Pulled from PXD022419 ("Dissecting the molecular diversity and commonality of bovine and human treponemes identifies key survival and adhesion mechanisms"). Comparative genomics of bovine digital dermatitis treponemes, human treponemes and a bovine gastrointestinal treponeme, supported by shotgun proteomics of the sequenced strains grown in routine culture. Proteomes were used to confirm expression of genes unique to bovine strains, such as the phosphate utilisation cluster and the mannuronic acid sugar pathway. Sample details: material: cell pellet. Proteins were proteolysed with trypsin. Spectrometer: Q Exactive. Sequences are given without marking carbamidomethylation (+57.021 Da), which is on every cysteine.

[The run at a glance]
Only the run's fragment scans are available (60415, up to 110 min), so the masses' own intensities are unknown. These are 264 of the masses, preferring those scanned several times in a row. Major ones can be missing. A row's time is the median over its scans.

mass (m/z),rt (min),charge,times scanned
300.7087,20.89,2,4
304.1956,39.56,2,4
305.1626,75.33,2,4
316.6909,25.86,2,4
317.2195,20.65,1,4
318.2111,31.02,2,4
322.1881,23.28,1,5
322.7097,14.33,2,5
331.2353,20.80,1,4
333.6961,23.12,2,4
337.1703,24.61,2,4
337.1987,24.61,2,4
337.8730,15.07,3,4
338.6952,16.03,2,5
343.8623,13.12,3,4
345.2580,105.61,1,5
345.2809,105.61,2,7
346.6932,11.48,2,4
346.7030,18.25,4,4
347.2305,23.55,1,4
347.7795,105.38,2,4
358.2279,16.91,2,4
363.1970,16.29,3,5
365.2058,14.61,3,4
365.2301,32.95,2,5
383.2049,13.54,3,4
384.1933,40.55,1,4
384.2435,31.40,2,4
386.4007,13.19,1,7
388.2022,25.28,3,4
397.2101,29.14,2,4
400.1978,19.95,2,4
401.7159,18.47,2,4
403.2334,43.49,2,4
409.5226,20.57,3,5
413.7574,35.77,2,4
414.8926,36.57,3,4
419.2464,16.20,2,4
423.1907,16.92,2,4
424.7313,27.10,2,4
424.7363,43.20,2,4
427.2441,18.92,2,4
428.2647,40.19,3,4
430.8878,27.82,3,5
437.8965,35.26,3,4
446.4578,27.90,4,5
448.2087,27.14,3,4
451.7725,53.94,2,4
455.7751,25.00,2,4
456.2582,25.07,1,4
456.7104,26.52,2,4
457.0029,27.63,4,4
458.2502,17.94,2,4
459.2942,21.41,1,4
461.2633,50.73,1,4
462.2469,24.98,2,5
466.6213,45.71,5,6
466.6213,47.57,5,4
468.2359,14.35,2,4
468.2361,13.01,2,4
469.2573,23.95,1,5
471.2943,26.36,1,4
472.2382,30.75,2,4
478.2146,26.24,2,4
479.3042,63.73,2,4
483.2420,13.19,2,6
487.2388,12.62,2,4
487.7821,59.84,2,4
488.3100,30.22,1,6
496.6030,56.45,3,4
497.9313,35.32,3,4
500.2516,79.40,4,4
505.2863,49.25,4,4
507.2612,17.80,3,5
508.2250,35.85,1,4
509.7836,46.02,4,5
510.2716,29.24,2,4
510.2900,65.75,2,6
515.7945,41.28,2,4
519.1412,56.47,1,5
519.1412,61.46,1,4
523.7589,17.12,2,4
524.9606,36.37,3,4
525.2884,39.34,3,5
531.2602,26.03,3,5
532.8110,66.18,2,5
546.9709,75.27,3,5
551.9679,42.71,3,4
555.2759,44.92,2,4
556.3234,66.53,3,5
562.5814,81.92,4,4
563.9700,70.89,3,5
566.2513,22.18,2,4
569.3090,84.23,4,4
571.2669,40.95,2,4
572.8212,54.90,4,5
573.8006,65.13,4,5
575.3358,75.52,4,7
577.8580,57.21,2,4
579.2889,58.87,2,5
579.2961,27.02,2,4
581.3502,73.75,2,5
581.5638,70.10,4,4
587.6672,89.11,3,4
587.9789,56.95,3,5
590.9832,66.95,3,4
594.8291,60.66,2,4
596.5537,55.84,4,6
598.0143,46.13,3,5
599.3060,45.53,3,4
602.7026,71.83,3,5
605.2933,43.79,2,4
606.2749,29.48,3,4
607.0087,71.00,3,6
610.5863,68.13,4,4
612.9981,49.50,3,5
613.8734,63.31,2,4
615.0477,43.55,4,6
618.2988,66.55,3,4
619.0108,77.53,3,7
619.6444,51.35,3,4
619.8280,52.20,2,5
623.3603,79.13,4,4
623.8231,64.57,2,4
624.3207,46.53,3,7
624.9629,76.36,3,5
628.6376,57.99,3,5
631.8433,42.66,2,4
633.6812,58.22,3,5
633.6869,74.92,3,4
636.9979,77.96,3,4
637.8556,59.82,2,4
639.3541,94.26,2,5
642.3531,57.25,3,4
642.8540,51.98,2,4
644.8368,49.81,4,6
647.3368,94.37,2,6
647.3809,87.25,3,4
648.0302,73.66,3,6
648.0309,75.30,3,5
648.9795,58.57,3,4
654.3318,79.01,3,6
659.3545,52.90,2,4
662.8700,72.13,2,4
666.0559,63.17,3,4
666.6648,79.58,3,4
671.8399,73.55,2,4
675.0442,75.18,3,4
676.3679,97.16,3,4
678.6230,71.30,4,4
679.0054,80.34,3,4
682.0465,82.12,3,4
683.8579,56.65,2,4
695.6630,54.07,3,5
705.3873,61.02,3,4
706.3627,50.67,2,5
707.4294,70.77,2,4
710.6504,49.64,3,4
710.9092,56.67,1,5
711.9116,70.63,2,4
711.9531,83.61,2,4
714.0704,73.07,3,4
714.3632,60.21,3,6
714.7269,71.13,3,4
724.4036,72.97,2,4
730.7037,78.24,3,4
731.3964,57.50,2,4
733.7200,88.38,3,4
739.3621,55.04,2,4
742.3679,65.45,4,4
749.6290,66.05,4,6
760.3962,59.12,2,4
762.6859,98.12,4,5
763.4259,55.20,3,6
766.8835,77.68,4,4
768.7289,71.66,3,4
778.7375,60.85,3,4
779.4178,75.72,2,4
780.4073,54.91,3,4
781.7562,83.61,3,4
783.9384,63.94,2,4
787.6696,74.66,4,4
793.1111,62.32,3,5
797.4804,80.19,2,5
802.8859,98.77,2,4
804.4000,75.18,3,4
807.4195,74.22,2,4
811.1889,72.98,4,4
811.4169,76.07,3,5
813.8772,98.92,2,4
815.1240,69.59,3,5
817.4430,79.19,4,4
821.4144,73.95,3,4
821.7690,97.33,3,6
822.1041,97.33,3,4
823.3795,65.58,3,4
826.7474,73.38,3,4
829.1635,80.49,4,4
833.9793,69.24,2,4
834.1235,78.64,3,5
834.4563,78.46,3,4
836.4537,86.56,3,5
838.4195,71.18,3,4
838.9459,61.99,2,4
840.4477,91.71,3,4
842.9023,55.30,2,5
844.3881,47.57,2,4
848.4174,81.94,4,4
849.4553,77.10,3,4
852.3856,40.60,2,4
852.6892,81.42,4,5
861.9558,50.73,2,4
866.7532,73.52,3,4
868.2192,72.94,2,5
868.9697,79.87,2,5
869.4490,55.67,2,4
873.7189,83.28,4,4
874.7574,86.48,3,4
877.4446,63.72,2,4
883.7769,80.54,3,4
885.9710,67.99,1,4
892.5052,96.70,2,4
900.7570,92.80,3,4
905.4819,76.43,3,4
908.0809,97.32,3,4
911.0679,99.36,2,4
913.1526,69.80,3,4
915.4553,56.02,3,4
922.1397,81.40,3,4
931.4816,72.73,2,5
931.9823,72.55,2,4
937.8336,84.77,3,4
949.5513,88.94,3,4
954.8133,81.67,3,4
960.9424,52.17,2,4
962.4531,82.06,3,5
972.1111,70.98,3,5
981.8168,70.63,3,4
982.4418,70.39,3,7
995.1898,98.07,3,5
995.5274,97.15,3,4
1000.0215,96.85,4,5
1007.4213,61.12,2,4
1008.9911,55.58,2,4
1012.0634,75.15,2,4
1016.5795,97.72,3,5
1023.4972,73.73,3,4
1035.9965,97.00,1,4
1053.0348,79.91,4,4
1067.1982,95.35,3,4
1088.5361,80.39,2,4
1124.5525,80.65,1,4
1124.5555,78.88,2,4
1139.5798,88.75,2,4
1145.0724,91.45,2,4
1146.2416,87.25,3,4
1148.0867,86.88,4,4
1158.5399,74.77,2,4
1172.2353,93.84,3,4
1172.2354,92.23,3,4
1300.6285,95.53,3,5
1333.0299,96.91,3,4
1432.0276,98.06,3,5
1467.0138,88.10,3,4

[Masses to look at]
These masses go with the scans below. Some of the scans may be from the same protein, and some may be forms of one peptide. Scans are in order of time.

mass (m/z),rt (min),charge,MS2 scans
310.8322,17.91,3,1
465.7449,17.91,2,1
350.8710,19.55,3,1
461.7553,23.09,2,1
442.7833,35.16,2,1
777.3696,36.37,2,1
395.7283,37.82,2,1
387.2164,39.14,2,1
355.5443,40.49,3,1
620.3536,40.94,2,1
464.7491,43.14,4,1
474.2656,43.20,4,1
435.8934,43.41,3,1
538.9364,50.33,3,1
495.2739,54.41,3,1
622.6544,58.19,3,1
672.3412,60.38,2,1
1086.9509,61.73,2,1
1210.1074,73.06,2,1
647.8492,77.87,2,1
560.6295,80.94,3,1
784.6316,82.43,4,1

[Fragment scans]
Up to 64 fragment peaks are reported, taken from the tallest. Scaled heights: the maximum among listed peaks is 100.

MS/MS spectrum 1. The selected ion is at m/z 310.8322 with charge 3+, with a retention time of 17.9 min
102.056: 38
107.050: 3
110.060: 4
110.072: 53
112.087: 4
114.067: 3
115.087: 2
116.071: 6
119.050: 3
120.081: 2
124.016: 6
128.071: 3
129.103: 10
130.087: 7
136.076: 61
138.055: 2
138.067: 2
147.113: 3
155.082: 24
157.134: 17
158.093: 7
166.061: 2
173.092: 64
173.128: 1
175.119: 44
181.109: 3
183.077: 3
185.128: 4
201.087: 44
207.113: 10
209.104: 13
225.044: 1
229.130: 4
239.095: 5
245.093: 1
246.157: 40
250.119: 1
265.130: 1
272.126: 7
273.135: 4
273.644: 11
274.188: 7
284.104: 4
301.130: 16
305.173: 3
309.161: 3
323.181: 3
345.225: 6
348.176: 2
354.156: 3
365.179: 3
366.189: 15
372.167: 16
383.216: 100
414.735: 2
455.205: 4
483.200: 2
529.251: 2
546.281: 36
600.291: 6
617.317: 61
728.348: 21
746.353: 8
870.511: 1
Peptide call: LAEAYHAR, 99%
Fragment annotation: 102.056 (immonium E), 110.072 (immonium H), 112.087 (immonium R-NH3), 136.076 (immonium Y), 157.134 (a2), 158.093 (y1-NH3), 173.092 (internal AE-CO), 175.119 (y1), 181.109 (internal HA-CO), 183.077 (internal AE-H2O), 185.128 (b2), 201.087 (internal AE), 209.104 (internal HA), 229.130 (y2-NH3), 246.157 (y2), 265.130 (y4-NH3 2+), 272.126 (internal AEA), 273.135 (y7 3+), 273.644 (y4 2+), 301.130 (internal YH), 309.161 (y5 2+), 366.189 (y3-NH3), 372.167 (internal AYH), 383.216 (y3), 529.251 (y4-NH3), 546.281 (y4), 600.291 (y5-NH3), 617.317 (y5), 728.348 (y6-H2O), 746.353 (y6)

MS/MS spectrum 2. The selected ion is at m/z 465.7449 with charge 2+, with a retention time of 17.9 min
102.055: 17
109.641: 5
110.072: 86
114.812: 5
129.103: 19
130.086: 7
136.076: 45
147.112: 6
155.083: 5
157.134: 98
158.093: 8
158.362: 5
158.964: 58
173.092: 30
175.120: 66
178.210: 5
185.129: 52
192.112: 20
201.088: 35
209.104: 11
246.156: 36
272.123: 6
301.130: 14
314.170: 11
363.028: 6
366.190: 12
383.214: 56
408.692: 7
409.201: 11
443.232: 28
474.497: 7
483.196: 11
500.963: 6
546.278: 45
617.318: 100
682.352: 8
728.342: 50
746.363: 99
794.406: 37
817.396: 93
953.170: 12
Same neutral mass as scan 1, at another charge and at about the same time. Recurring here: that scan's b2, y1, y2, y3, y4, y5 and y6.
Peptide call: LAEAYHAR, 99%
Fragment annotation: 102.055 (immonium E), 110.072 (immonium H), 136.076 (immonium Y), 157.134 (a2), 158.093 (y1-NH3), 173.092 (internal AE-CO), 175.120 (y1), 185.129 (b2), 201.088 (internal AE), 209.104 (internal HA), 246.156 (y2), 272.123 (internal AEA), 301.130 (internal YH), 314.170 (b3), 366.190 (y3-NH3), 383.214 (y3), 409.201 (y7 2+), 546.278 (y4), 617.318 (y5), 728.342 (y6-H2O), 746.363 (y6), 817.396 (y7)

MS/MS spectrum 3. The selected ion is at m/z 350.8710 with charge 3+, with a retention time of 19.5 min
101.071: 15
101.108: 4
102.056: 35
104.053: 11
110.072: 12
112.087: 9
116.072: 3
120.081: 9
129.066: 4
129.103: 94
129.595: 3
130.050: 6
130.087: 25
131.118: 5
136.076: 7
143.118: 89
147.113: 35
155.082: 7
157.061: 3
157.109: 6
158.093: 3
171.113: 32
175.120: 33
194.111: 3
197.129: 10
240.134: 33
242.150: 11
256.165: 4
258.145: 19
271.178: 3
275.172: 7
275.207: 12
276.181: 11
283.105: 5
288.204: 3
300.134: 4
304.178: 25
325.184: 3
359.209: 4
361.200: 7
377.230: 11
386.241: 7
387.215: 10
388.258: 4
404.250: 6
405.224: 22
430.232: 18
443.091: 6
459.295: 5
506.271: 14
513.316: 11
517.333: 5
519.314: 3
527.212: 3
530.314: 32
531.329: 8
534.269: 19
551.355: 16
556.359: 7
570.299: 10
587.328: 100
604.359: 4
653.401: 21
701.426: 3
Peptide call: RFTELEKK, 99%
Fragment annotation: 101.108 (immonium K), 102.056 (immonium E), 112.087 (immonium R-NH3), 120.081 (immonium F), 129.103 (y1-H2O), 129.595 (y2-NH3 2+), 130.087 (y1-NH3), 147.113 (y1), 194.111 (b3-H2O 2+), 275.207 (y2), 276.181 (a2), 304.178 (b2), 377.230 (a3), 386.241 (y3-H2O), 387.215 (b3-H2O), 404.250 (y3), 405.224 (b3), 506.271 (a4), 517.333 (y4), 534.269 (b4)

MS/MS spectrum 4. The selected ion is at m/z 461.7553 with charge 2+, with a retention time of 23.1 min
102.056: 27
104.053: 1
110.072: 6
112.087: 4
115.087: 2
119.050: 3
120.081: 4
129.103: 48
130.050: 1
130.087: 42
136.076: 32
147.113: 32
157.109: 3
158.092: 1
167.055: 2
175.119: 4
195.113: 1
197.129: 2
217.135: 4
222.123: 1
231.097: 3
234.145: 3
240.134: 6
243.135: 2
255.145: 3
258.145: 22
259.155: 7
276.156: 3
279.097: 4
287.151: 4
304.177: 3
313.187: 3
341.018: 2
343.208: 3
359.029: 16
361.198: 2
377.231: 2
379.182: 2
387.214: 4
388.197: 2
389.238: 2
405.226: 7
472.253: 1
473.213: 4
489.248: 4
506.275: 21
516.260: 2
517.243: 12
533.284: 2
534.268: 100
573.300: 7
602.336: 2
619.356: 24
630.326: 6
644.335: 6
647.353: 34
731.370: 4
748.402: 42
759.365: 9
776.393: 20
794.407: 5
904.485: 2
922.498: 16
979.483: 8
Compared with scan 3, this peptide measures about 128.10 Da lighter. Recurring here: that scan's b2, b3, b4 and y1. Moved by the same mass: that scan's y3 to 276.156 (y2 here), y4 to 389.238 (y3 here).
Peptide call: RFTELEK, 99%
Fragment annotation: 102.056 (immonium E), 112.087 (immonium R-NH3), 120.081 (immonium F), 129.103 (y1-H2O), 130.087 (y1-NH3), 147.113 (y1), 231.097 (internal TE), 243.135 (internal EL), 258.145 (y2-H2O), 276.156 (y2), 287.151 (b2-NH3), 304.177 (b2), 377.231 (a3), 387.214 (b3-H2O), 388.197 (b3-NH3), 389.238 (y3), 405.226 (b3), 506.275 (a4), 516.260 (b4-H2O), 517.243 (b4-NH3), 534.268 (b4), 619.356 (a5), 630.326 (b5-NH3), 647.353 (b5), 748.402 (a6), 759.365 (b6-NH3), 776.393 (b6), 922.498 (parent)

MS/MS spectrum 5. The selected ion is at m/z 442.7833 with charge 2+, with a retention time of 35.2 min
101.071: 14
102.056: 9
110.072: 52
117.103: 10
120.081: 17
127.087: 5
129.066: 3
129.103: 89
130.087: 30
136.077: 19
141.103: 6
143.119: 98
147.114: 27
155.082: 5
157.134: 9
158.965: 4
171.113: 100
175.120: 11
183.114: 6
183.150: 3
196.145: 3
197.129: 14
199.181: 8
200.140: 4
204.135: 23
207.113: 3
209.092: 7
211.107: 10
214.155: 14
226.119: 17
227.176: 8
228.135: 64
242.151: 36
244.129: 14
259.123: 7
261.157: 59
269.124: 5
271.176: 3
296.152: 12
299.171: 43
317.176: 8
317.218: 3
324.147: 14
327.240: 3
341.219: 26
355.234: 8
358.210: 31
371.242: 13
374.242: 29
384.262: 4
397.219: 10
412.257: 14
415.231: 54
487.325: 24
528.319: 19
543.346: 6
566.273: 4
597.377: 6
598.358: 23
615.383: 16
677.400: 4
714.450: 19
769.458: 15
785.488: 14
Peptide call: VAVQILNK, 99%
Fragment annotation: 101.071 (immonium Q), 129.103 (y1-H2O), 130.087 (y1-NH3), 143.119 (a2), 147.114 (y1), 171.113 (b2), 244.129 (y2-NH3), 261.157 (y2), 299.171 (internal AVQ), 341.219 (internal VQI), 374.242 (y3), 412.257 (internal AVQI), 487.325 (y4), 598.358 (y5-NH3), 615.383 (y5), 714.450 (y6), 785.488 (y7)
Probable co-eluting peptide: IGALIGPGGK [z=2] - 204.135 (y2), 242.151 (b3), 355.234 (b4), 358.210 (y4), 415.231 (y5), 528.319 (y6), 769.458 (y9)

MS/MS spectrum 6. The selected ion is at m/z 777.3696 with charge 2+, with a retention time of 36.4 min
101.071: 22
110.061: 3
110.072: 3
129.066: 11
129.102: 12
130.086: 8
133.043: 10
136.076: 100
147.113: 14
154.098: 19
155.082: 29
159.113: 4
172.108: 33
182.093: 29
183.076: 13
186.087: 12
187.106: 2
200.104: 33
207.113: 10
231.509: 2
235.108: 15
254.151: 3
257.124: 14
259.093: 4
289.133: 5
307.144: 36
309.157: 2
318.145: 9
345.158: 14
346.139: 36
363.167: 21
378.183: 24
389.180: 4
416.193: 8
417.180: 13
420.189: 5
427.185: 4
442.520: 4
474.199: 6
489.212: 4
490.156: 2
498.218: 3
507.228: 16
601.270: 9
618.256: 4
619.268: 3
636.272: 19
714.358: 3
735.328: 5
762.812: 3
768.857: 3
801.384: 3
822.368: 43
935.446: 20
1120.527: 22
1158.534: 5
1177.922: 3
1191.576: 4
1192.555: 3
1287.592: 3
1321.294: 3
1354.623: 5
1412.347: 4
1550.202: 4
Peptide call: QAYAGQISVEEACK, 99%
Fragment annotation: 101.071 (a1), 129.066 (internal AG), 129.102 (y1-H2O), 130.086 (y1-NH3), 133.043 (immonium C(cam)), 136.076 (immonium Y), 147.113 (y1), 159.113 (internal SV-CO), 172.108 (a2), 182.093 (b2-H2O), 183.076 (b2-NH3), 186.087 (internal GQ), 187.106 (internal SV), 200.104 (b2), 207.113 (internal AY-CO), 235.108 (internal AY), 257.124 (internal AGQ), 259.093 (internal EE), 289.133 (y2-H2O), 307.144 (y2), 345.158 (b3-H2O), 346.139 (b3-NH3), 363.167 (b3), 378.183 (y3), 416.193 (b4-H2O), 417.180 (b4-NH3), 420.189 (internal YAGQ), 474.199 (b5-NH3), 489.212 (y4-H2O), 507.228 (y4), 601.270 (b6-H2O), 618.256 (y5-H2O), 636.272 (y5), 714.358 (b7-H2O), 735.328 (y6), 768.857 (parent-NH3 2+), 801.384 (b8-H2O), 822.368 (y7), 935.446 (y8), 1120.527 (y10), 1158.534 (b11-H2O), 1191.576 (y11), 1354.623 (y12)

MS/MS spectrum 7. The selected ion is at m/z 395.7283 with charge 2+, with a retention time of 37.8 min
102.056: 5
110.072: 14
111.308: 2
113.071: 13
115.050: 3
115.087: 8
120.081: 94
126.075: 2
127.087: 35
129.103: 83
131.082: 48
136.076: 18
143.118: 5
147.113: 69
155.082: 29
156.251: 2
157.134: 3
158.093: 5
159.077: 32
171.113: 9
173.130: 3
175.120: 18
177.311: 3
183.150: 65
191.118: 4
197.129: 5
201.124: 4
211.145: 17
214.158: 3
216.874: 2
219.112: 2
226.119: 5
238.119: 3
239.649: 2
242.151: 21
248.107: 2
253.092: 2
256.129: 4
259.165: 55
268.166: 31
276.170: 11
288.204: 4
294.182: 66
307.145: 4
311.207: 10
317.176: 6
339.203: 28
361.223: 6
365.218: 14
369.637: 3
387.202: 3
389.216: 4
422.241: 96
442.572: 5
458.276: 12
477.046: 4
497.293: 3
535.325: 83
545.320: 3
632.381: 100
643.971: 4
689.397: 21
Peptide call: TGPLGAFK, 99%
Fragment annotation: 120.081 (immonium F), 127.087 (internal GP-CO), 129.103 (y1-H2O), 131.082 (a2), 143.118 (internal LG-CO), 147.113 (y1), 155.082 (internal GP), 159.077 (b2), 171.113 (internal LG), 183.150 (internal PL-CO), 191.118 (internal AF-CO), 211.145 (internal PL), 219.112 (internal AF), 238.119 (b3-H2O), 242.151 (internal LGA), 256.129 (b3), 268.166 (y5 2+), 276.170 (y2-H2O), 294.182 (y2), 339.203 (internal PLGA), 365.218 (y3), 389.216 (internal LGAF), 422.241 (y4), 535.325 (y5), 632.381 (y6), 689.397 (y7)

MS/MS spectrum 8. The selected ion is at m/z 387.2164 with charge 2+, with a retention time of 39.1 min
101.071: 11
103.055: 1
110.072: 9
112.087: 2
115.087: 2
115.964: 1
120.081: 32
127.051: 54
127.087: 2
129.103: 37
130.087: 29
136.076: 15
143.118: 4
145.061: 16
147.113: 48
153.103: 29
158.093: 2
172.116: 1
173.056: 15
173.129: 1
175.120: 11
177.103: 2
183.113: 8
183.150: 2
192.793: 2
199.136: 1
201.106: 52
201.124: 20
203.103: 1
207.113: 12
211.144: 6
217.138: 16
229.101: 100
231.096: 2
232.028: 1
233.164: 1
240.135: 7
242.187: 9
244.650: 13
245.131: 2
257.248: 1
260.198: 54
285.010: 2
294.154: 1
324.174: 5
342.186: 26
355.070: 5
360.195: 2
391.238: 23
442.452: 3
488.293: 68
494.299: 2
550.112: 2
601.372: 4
Peptide call: GDLPMIK, 99%
Fragment annotation: 129.103 (y1-H2O), 130.087 (y1-NH3), 145.061 (a2), 147.113 (y1), 173.056 (b2), 242.187 (y2-H2O), 244.650 (y4 2+), 260.198 (y2), 342.186 (internal LPM), 391.238 (y3), 488.293 (y4), 601.372 (y5)

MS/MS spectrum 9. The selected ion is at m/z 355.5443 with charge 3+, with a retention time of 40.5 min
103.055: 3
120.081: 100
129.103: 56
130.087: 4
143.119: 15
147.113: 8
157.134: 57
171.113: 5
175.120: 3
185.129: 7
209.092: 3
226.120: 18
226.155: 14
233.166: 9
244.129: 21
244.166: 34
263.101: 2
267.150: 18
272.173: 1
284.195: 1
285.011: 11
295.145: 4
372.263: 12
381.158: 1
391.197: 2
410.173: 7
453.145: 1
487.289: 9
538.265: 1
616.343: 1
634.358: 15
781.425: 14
Peptide call: VAIFFDKPK, 99%
Fragment annotation: 120.081 (immonium F), 129.103 (y1-H2O), 130.087 (y1-NH3), 143.119 (a2), 147.113 (y1), 157.134 (internal AI-CO), 171.113 (b2), 185.129 (internal AI), 226.155 (y2-H2O), 244.129 (internal DK), 244.166 (y2), 263.101 (internal FD), 267.150 (internal FF-CO), 284.195 (b3), 295.145 (internal FF), 372.263 (y3), 391.197 (internal FDK), 410.173 (internal FFD), 487.289 (y4), 538.265 (internal FFDK), 616.343 (y5-H2O), 634.358 (y5), 781.425 (y6)

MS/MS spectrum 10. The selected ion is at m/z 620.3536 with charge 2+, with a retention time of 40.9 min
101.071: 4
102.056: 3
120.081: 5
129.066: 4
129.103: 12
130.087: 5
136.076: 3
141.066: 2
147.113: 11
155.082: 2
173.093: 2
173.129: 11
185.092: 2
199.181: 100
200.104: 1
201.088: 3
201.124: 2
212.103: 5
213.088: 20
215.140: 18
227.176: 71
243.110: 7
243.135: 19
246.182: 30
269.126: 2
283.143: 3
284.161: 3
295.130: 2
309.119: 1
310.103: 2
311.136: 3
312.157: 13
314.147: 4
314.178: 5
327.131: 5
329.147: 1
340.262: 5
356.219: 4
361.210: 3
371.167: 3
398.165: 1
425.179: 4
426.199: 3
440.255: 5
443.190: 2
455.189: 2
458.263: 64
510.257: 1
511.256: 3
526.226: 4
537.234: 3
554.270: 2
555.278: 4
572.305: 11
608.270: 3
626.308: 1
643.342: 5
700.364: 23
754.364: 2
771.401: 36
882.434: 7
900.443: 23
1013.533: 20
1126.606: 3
Peptide call: ILLEAGANPDVK, 99%
Fragment annotation: 101.071 (internal AG-CO), 102.056 (immonium E), 129.066 (internal AG), 129.103 (y1-H2O), 130.087 (y1-NH3), 147.113 (y1), 173.093 (internal EA-CO), 185.092 (internal PD-CO), 199.181 (a2), 200.104 (internal AGA), 201.088 (internal EA), 212.103 (internal NP), 213.088 (internal PD), 215.140 (internal LE-CO), 227.176 (b2), 243.110 (internal GAN), 243.135 (internal LE), 246.182 (y2), 283.143 (internal ANP), 312.157 (internal PDV), 314.147 (internal AGAN), 327.131 (internal NPD), 329.147 (internal EAGA), 340.262 (b3), 356.219 (internal LLE), 361.210 (y3), 398.165 (internal ANPD), 426.199 (internal NPDV), 440.255 (y4-H2O), 458.263 (y4), 555.278 (y5-NH3), 572.305 (y5), 643.342 (y6), 700.364 (y7), 771.401 (y8), 882.434 (y9-H2O), 900.443 (y9), 1013.533 (y10), 1126.606 (y11)

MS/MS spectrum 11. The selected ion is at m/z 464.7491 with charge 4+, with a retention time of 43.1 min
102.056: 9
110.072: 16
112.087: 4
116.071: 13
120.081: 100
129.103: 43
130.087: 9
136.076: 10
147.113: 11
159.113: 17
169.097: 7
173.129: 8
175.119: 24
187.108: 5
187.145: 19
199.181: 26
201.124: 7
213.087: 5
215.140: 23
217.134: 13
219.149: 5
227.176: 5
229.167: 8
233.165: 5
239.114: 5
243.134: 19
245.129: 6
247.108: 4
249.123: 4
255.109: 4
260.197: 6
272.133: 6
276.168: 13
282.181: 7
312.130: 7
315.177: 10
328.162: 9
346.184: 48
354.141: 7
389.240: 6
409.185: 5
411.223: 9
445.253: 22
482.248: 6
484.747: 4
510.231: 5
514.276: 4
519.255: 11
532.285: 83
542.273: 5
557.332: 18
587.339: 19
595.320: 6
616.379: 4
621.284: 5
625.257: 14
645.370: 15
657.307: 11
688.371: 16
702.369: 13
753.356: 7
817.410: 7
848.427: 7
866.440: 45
Peptide call: LKDTHVGDPFTLSVGNR, 98%
Fragment annotation: 110.072 (immonium H), 112.087 (immonium R-NH3), 120.081 (immonium F), 159.113 (internal SV-CO), 169.097 (internal SV-H2O), 173.129 (internal LS-CO), 175.119 (y1), 187.108 (internal SV), 187.145 (internal TL-CO), 201.124 (internal LS), 213.087 (internal DP), 215.140 (internal TL), 217.134 (internal PF-CO), 239.114 (internal TH), 245.129 (internal PF), 249.123 (internal FT), 272.133 (y2-NH3), 346.184 (y3), 354.141 (internal DTH), 409.185 (internal HVGD), 445.253 (y4), 482.248 (b9 2+), 514.276 (y5-H2O), 532.285 (y5), 595.320 (b5), 645.370 (y6), 848.427 (b8-H2O), 866.440 (b8)

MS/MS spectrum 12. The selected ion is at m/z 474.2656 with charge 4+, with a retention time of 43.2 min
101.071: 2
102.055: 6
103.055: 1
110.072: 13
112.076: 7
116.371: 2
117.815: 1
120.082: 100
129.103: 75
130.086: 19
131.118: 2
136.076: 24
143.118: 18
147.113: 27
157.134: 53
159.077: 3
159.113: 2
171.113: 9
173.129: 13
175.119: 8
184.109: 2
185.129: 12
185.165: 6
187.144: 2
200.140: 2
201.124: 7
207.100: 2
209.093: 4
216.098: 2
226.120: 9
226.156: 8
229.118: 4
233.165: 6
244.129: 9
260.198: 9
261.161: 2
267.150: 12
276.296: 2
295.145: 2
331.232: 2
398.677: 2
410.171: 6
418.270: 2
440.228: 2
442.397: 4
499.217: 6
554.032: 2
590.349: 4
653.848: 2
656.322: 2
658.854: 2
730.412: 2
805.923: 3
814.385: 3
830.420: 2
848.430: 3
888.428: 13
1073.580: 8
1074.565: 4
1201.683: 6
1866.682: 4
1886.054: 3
Compared with scan 9, this peptide measures about 829.42 Da heavier. Recurring here: that scan's b2 and y1. Moved by the same mass: that scan's y2 to 1073.580 (y10 here), y3 to 1201.683 (y11 here).
Peptide call: VAIFFDKPKEETASAIK, 99%
Fragment annotation: 102.055 (immonium E), 120.082 (immonium F), 129.103 (y1-H2O), 130.086 (y1-NH3), 143.118 (a2), 147.113 (y1), 171.113 (b2), 201.124 (y4-NH3 2+), 260.198 (y2), 331.232 (y3), 410.171 (internal FFD), 418.270 (y4), 590.349 (y6), 656.322 (internal PKEETA), 658.854 (y12 2+), 805.923 (y14 2+), 830.420 (y8-H2O), 848.430 (y8), 1073.580 (y10), 1201.683 (y11)

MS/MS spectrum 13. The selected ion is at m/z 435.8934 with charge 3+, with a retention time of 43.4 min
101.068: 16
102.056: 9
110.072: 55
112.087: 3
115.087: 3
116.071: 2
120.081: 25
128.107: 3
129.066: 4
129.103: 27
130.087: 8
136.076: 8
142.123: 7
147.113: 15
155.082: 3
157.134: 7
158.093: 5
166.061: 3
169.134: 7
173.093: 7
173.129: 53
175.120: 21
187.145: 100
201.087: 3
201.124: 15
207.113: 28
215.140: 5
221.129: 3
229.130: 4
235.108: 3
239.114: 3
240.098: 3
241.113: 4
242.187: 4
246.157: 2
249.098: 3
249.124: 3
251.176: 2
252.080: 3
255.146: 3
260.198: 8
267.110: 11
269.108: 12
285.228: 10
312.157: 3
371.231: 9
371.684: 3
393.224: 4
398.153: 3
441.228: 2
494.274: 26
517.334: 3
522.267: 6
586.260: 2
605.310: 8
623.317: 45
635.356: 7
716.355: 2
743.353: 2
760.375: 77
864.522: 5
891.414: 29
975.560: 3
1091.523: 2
Peptide call: TLSLMHETFAR, 99%
Fragment annotation: 102.056 (immonium E), 110.072 (immonium H), 112.087 (immonium R-NH3), 120.081 (immonium F), 158.093 (y1-NH3), 173.129 (internal LS-CO), 175.120 (y1), 187.145 (a2), 201.124 (internal LS), 215.140 (b2), 221.129 (internal TF-CO), 229.130 (y2-NH3), 239.114 (internal HE-CO), 241.113 (internal MH-CO), 246.157 (y2), 249.098 (internal HE-H2O), 249.124 (internal TF), 267.110 (internal HE), 269.108 (internal MH), 312.157 (y5 2+), 371.684 (y6-H2O 2+), 393.224 (y3), 398.153 (internal MHE), 494.274 (y4), 605.310 (y5-H2O), 623.317 (y5), 743.353 (y6-NH3), 760.375 (y6), 891.414 (y7), 1091.523 (y9)

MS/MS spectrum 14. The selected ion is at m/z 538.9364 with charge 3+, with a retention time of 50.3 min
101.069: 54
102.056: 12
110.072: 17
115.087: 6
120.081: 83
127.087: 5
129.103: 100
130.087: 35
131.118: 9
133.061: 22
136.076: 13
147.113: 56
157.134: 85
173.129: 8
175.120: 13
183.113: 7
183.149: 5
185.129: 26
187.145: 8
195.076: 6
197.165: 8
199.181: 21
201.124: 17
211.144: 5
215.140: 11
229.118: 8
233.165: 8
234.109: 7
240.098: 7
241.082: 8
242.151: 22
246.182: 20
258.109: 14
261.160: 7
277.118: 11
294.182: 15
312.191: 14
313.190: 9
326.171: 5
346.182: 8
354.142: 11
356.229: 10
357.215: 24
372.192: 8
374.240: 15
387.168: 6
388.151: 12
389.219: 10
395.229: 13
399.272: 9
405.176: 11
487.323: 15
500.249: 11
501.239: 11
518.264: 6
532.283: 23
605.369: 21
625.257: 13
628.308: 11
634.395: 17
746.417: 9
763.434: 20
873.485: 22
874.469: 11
Relative to scan 11, the neutral mass is about 241.18 Da lighter. Recurring here: that scan's y1, y3 and y5. Moved by the same mass: that scan's b5 to 354.142 (b3 here), b8 to 625.257 (b6 here).
Peptide call: DTHVGDPFTLSVGNR, 90%
Fragment annotation: 110.072 (immonium H), 120.081 (immonium F), 175.120 (y1), 346.182 (y3), 354.142 (b3), 532.283 (y5), 625.257 (b6), 746.417 (y7)
Probable co-eluting peptide: ALQEFLQVK [z=2] - 147.113 (y1), 185.129 (b2), 246.182 (y2), 313.190 (b3), 374.240 (y3), 487.323 (y4), 634.395 (y5), 763.434 (y6)

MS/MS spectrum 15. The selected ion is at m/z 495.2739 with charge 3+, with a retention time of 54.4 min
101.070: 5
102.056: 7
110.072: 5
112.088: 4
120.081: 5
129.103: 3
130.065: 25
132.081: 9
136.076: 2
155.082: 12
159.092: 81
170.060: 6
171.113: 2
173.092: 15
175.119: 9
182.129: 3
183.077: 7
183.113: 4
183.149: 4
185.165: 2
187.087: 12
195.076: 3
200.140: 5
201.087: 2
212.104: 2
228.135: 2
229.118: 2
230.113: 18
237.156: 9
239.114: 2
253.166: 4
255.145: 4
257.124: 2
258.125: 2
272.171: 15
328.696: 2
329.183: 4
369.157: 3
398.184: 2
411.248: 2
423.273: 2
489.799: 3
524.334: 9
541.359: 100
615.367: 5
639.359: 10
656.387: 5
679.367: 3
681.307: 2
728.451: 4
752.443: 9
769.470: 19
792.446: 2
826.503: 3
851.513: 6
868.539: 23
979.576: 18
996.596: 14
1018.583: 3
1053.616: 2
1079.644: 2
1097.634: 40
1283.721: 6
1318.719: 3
Peptide call: EAWTQVIDLRPR, 99%
Fragment annotation: 101.070 (immonium Q), 102.056 (a1), 112.088 (immonium R-NH3), 159.092 (immonium W), 173.092 (a2), 175.119 (y1), 183.077 (b2-H2O), 200.140 (internal QV-CO), 201.087 (b2), 212.104 (internal TQ-H2O), 228.135 (internal QV), 229.118 (internal ID), 230.113 (internal TQ), 255.145 (y2-NH3), 258.125 (internal AW), 272.171 (y2), 328.696 (y5 2+), 329.183 (internal TQV), 369.157 (b3-H2O), 411.248 (y3-NH3), 489.799 (y8-H2O 2+), 524.334 (y4-NH3), 541.359 (y4), 639.359 (y5-NH3), 656.387 (y5), 752.443 (y6-NH3), 769.470 (y6), 851.513 (y7-NH3), 868.539 (y7), 979.576 (y8-NH3), 996.596 (y8), 1079.644 (y9-H2O), 1097.634 (y9), 1283.721 (y10)

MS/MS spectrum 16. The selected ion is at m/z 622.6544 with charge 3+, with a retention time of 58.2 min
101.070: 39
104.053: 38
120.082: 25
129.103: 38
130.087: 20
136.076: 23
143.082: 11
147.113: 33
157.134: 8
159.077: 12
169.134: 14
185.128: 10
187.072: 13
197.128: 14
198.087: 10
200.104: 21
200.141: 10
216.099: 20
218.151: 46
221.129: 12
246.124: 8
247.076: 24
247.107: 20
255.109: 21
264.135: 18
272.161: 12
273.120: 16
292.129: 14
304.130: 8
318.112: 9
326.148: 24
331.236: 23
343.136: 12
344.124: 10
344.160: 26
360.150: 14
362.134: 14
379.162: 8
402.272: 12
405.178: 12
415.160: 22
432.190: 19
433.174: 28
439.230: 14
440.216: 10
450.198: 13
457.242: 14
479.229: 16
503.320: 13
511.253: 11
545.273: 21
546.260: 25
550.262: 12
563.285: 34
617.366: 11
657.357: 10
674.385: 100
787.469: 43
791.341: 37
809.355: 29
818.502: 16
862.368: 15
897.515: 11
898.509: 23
Peptide call: QYSALMDAAQLGNTAIAK, 99%
Fragment annotation: 101.070 (a1), 104.053 (immonium M), 129.103 (y1-H2O), 130.087 (y1-NH3), 136.076 (immonium Y), 143.082 (internal AA), 147.113 (y1), 157.134 (internal AL-CO), 159.077 (internal SA), 185.128 (internal AL), 187.072 (internal DA), 198.087 (internal NT-H2O), 200.104 (internal AQ), 200.141 (y2-H2O), 216.099 (internal NT), 218.151 (y2), 247.076 (internal MD), 255.109 (internal GNT-H2O), 264.135 (a2), 272.161 (internal SAL), 273.120 (internal GNT), 292.129 (b2), 318.112 (internal MDA), 331.236 (y3), 344.160 (internal GNTA), 362.134 (b3-NH3), 379.162 (b3), 402.272 (y4), 432.190 (b4-H2O), 433.174 (b4-NH3), 450.198 (b4), 503.320 (y5), 545.273 (b5-H2O), 546.260 (b5-NH3), 563.285 (b5), 617.366 (y6), 657.357 (y7-NH3), 674.385 (y7), 787.469 (y8), 791.341 (b7-H2O), 809.355 (b7), 897.515 (y9-H2O), 898.509 (y9-NH3)

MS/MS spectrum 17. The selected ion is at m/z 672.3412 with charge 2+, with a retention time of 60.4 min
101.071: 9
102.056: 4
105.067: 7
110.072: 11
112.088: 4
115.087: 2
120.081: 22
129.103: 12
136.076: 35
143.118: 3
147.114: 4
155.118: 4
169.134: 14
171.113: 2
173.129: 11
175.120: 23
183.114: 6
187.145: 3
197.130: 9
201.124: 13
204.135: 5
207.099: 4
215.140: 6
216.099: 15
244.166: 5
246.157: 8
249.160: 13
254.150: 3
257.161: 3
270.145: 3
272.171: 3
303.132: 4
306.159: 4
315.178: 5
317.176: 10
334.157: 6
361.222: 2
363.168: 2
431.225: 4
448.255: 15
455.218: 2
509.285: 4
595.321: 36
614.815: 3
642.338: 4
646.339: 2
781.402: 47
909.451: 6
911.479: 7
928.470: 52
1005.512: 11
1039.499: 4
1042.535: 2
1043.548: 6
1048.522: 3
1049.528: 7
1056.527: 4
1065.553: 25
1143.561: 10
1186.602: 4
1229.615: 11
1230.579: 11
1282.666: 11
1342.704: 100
Peptide call: LSSQFWFSSVR, 99%
Fragment annotation: 101.071 (immonium Q), 112.088 (immonium R-NH3), 120.081 (immonium F), 173.129 (a2), 175.120 (y1), 183.114 (b2-H2O), 201.124 (b2), 257.161 (y2-NH3), 270.145 (b3-H2O), 303.132 (internal SSQ), 361.222 (y3), 363.168 (internal SQF), 431.225 (y4-NH3), 448.255 (y4), 595.321 (y5), 781.402 (y6), 928.470 (y7), 1039.499 (y8-NH3), 1056.527 (y8), 1143.561 (y9)

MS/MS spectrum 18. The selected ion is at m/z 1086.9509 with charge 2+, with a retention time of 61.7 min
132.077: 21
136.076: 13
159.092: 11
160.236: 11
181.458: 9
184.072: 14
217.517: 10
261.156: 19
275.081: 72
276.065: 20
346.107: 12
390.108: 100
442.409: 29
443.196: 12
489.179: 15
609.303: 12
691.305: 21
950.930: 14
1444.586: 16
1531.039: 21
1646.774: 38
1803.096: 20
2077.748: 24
Peptide call: NCDVVEYCVEDVWDENK, 90%
Fragment annotation: 136.076 (immonium Y), 159.092 (immonium W), 261.156 (y2), 275.081 (b2), 276.065 (internal CD), 390.108 (b3), 489.179 (b4), 691.305 (y5)

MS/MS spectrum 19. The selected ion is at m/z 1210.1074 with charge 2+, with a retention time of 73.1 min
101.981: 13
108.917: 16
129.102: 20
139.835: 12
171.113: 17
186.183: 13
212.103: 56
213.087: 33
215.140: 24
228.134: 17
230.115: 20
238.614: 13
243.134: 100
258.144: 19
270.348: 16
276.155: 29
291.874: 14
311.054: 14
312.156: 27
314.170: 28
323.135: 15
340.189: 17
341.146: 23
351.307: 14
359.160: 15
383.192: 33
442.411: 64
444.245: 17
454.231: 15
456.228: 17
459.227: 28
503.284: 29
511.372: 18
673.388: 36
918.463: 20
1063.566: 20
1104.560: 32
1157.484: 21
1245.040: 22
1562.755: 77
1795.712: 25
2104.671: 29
Peptide call: LEASAVGGTAPDVFWMNGLNIEK, 90%
Fragment annotation: 129.102 (y1-H2O), 171.113 (internal AV), 212.103 (internal ASA-H2O), 213.087 (internal PD), 215.140 (a2), 228.134 (internal LN), 230.115 (internal ASA), 243.134 (b2), 258.144 (y2-H2O), 276.155 (y2), 312.156 (internal PDV), 314.170 (b3), 383.192 (b4-H2O), 454.231 (b5-H2O), 459.227 (internal PDVF), 503.284 (y4), 673.388 (y6), 918.463 (y8), 1104.560 (y9), 1562.755 (y13)

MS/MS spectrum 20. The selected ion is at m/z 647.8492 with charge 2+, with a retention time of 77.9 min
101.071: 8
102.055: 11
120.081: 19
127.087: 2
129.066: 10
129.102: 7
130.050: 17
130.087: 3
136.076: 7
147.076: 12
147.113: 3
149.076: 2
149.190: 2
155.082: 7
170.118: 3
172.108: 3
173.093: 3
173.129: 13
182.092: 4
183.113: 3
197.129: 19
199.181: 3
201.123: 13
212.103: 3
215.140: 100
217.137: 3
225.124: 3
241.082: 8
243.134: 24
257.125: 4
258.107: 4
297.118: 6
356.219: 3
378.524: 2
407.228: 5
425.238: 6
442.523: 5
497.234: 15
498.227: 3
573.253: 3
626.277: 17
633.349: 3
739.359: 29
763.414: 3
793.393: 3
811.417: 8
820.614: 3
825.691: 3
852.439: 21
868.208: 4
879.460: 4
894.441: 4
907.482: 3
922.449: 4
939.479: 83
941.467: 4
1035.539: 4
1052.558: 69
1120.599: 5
Peptide call: EIISLLESIQQ and a sodium ion in place of a proton (+21.982 Da), position not fixed by the fragments, 90%
Fragment annotation: 101.071 (immonium Q), 102.055 (a1), 129.066 (y1-H2O), 130.050 (y1-NH3), 147.076 (y1), 173.129 (internal IS-CO), 183.113 (internal IS-H2O), 201.123 (internal IS), 215.140 (a2), 225.124 (b2-H2O), 243.134 (b2), 257.125 (y2-H2O), 258.107 (y2-NH3), 356.219 (b3), 425.238 (b4-H2O), 626.277 (y5), 739.359 (y6), 852.439 (y7), 907.482 (b8), 922.449 (y8-NH3), 939.479 (y8), 1035.539 (y9-NH3), 1052.558 (y9)

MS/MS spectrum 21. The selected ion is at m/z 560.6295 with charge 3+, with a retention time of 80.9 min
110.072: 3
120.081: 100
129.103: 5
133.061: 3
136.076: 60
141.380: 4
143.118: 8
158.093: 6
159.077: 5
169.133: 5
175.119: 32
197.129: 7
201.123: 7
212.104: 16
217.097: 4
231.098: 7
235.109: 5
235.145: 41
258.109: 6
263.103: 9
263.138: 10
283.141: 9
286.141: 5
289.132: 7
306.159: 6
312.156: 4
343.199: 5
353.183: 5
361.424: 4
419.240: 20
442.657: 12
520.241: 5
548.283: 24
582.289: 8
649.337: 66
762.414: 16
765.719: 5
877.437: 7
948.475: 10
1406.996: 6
Peptide call: YVEAGLVADLTELMR, 99%
Fragment annotation: 136.076 (immonium Y), 158.093 (y1-NH3), 175.119 (y1), 231.098 (internal TE), 235.145 (a2), 258.109 (internal EAG), 263.138 (b2), 286.141 (internal VAD), 289.132 (y2-NH3), 306.159 (y2), 419.240 (y3), 520.241 (b5), 548.283 (y4), 649.337 (y5), 762.414 (y6), 877.437 (y7), 948.475 (y8)

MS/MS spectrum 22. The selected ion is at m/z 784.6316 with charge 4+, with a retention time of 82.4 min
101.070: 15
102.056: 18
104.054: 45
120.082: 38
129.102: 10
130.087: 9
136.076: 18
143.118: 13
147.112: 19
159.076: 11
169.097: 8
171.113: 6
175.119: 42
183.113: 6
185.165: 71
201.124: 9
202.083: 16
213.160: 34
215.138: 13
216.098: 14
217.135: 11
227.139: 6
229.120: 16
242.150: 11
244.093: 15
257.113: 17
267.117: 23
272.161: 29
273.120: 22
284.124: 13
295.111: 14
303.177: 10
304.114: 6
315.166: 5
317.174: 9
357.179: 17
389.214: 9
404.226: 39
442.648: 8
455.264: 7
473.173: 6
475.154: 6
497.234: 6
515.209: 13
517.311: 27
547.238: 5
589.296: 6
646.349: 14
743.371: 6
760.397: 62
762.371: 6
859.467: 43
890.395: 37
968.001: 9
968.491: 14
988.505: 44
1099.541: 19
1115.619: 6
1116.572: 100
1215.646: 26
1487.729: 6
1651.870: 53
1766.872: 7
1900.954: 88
Peptide call: no confident match

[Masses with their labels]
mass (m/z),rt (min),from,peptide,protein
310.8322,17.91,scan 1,LAEAYHAR,"ABC transporter, solute-binding protein (A0A0B7GQD9)"
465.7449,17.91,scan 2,LAEAYHAR,"ABC transporter, solute-binding protein (A0A0B7GQD9)"
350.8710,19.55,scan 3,RFTELEKK,Ankyrin repeat domain-containing protein (A0AAE6IT85)
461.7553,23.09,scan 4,RFTELEK,Ankyrin repeat domain-containing protein (A0AAE6IT85)
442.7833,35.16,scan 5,VAVQILNK,fliM
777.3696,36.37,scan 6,QAYAGQISVEEACK,"ABC transporter, solute-binding protein (A0A0B7GQD9)"
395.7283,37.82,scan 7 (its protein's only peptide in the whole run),TGPLGAFK,Sodium-dependent transporter (A0AAE6M6N7) (rests on one peptide)
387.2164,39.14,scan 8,GDLPMIK,Ankyrin repeat domain-containing protein (A0AAE6IT85)
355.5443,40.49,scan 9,VAIFFDKPK,Ankyrin repeat domain-containing protein (A0AAE6IT85)
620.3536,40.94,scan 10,ILLEAGANPDVK,Ankyrin repeat domain-containing protein (A0AAE6IT85)
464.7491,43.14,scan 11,LKDTHVGDPFTLSVGNR,fliM
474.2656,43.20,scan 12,VAIFFDKPKEETASAIK,Ankyrin repeat domain-containing protein (A0AAE6IT85)
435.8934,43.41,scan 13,TLSLMHETFAR,fliM
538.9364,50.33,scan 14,DTHVGDPFTLSVGNR,fliM
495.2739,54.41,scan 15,EAWTQVIDLRPR,fliM
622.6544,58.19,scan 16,QYSALMDAAQLGNTAIAK,Ankyrin repeat domain-containing protein (A0AAE6IT85)
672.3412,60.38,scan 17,LSSQFWFSSVR,fliM
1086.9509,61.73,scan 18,NCDVVEYCVEDVWDENK,Ankyrin repeat domain-containing protein (A0AAE6IT85)
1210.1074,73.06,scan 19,LEASAVGGTAPDVFWMNGLNIEK,"ABC transporter, solute-binding protein (A0A0B7GQD9)"
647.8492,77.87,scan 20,EIISLLESIQQ with a sodium ion in place of a proton (+21.982 Da); the site is not settled,Ankyrin repeat domain-containing protein (A0AAE6IT85)
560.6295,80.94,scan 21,YVEAGLVADLTELMR,"ABC transporter, solute-binding protein (A0A0B7GQD9)"
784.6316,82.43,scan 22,unknown,-

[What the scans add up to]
- Scans 1, 2, 6, 19 and 21: 4 peptides of ABC transporter, solute-binding protein (FUT82_11165, A0A0B7GQD9, Treponema phagedenis). These scans cover residues 71-78, 100-137 and 414-427 of its 439 residues.
- Scans 3, 4, 8, 9, 10, 12, 16, 18 and 20: 9 peptides of Ankyrin repeat domain-containing protein (FUT82_07645, A0AAE6IT85, Treponema phagedenis). These scans cover residues 3-19, 26-42, 121-128, 210-239, 254-260 and 290-300 of its 300 residues.
- Scans 5, 11, 13, 14, 15 and 17: 6 peptides of Flagellar motor switch protein FliM (fliM, A0A0B7GXU4, Treponema phagedenis). These scans cover residues 54-64, 166-177, 229-239, 286-302 and 316-323 of its 344 residues.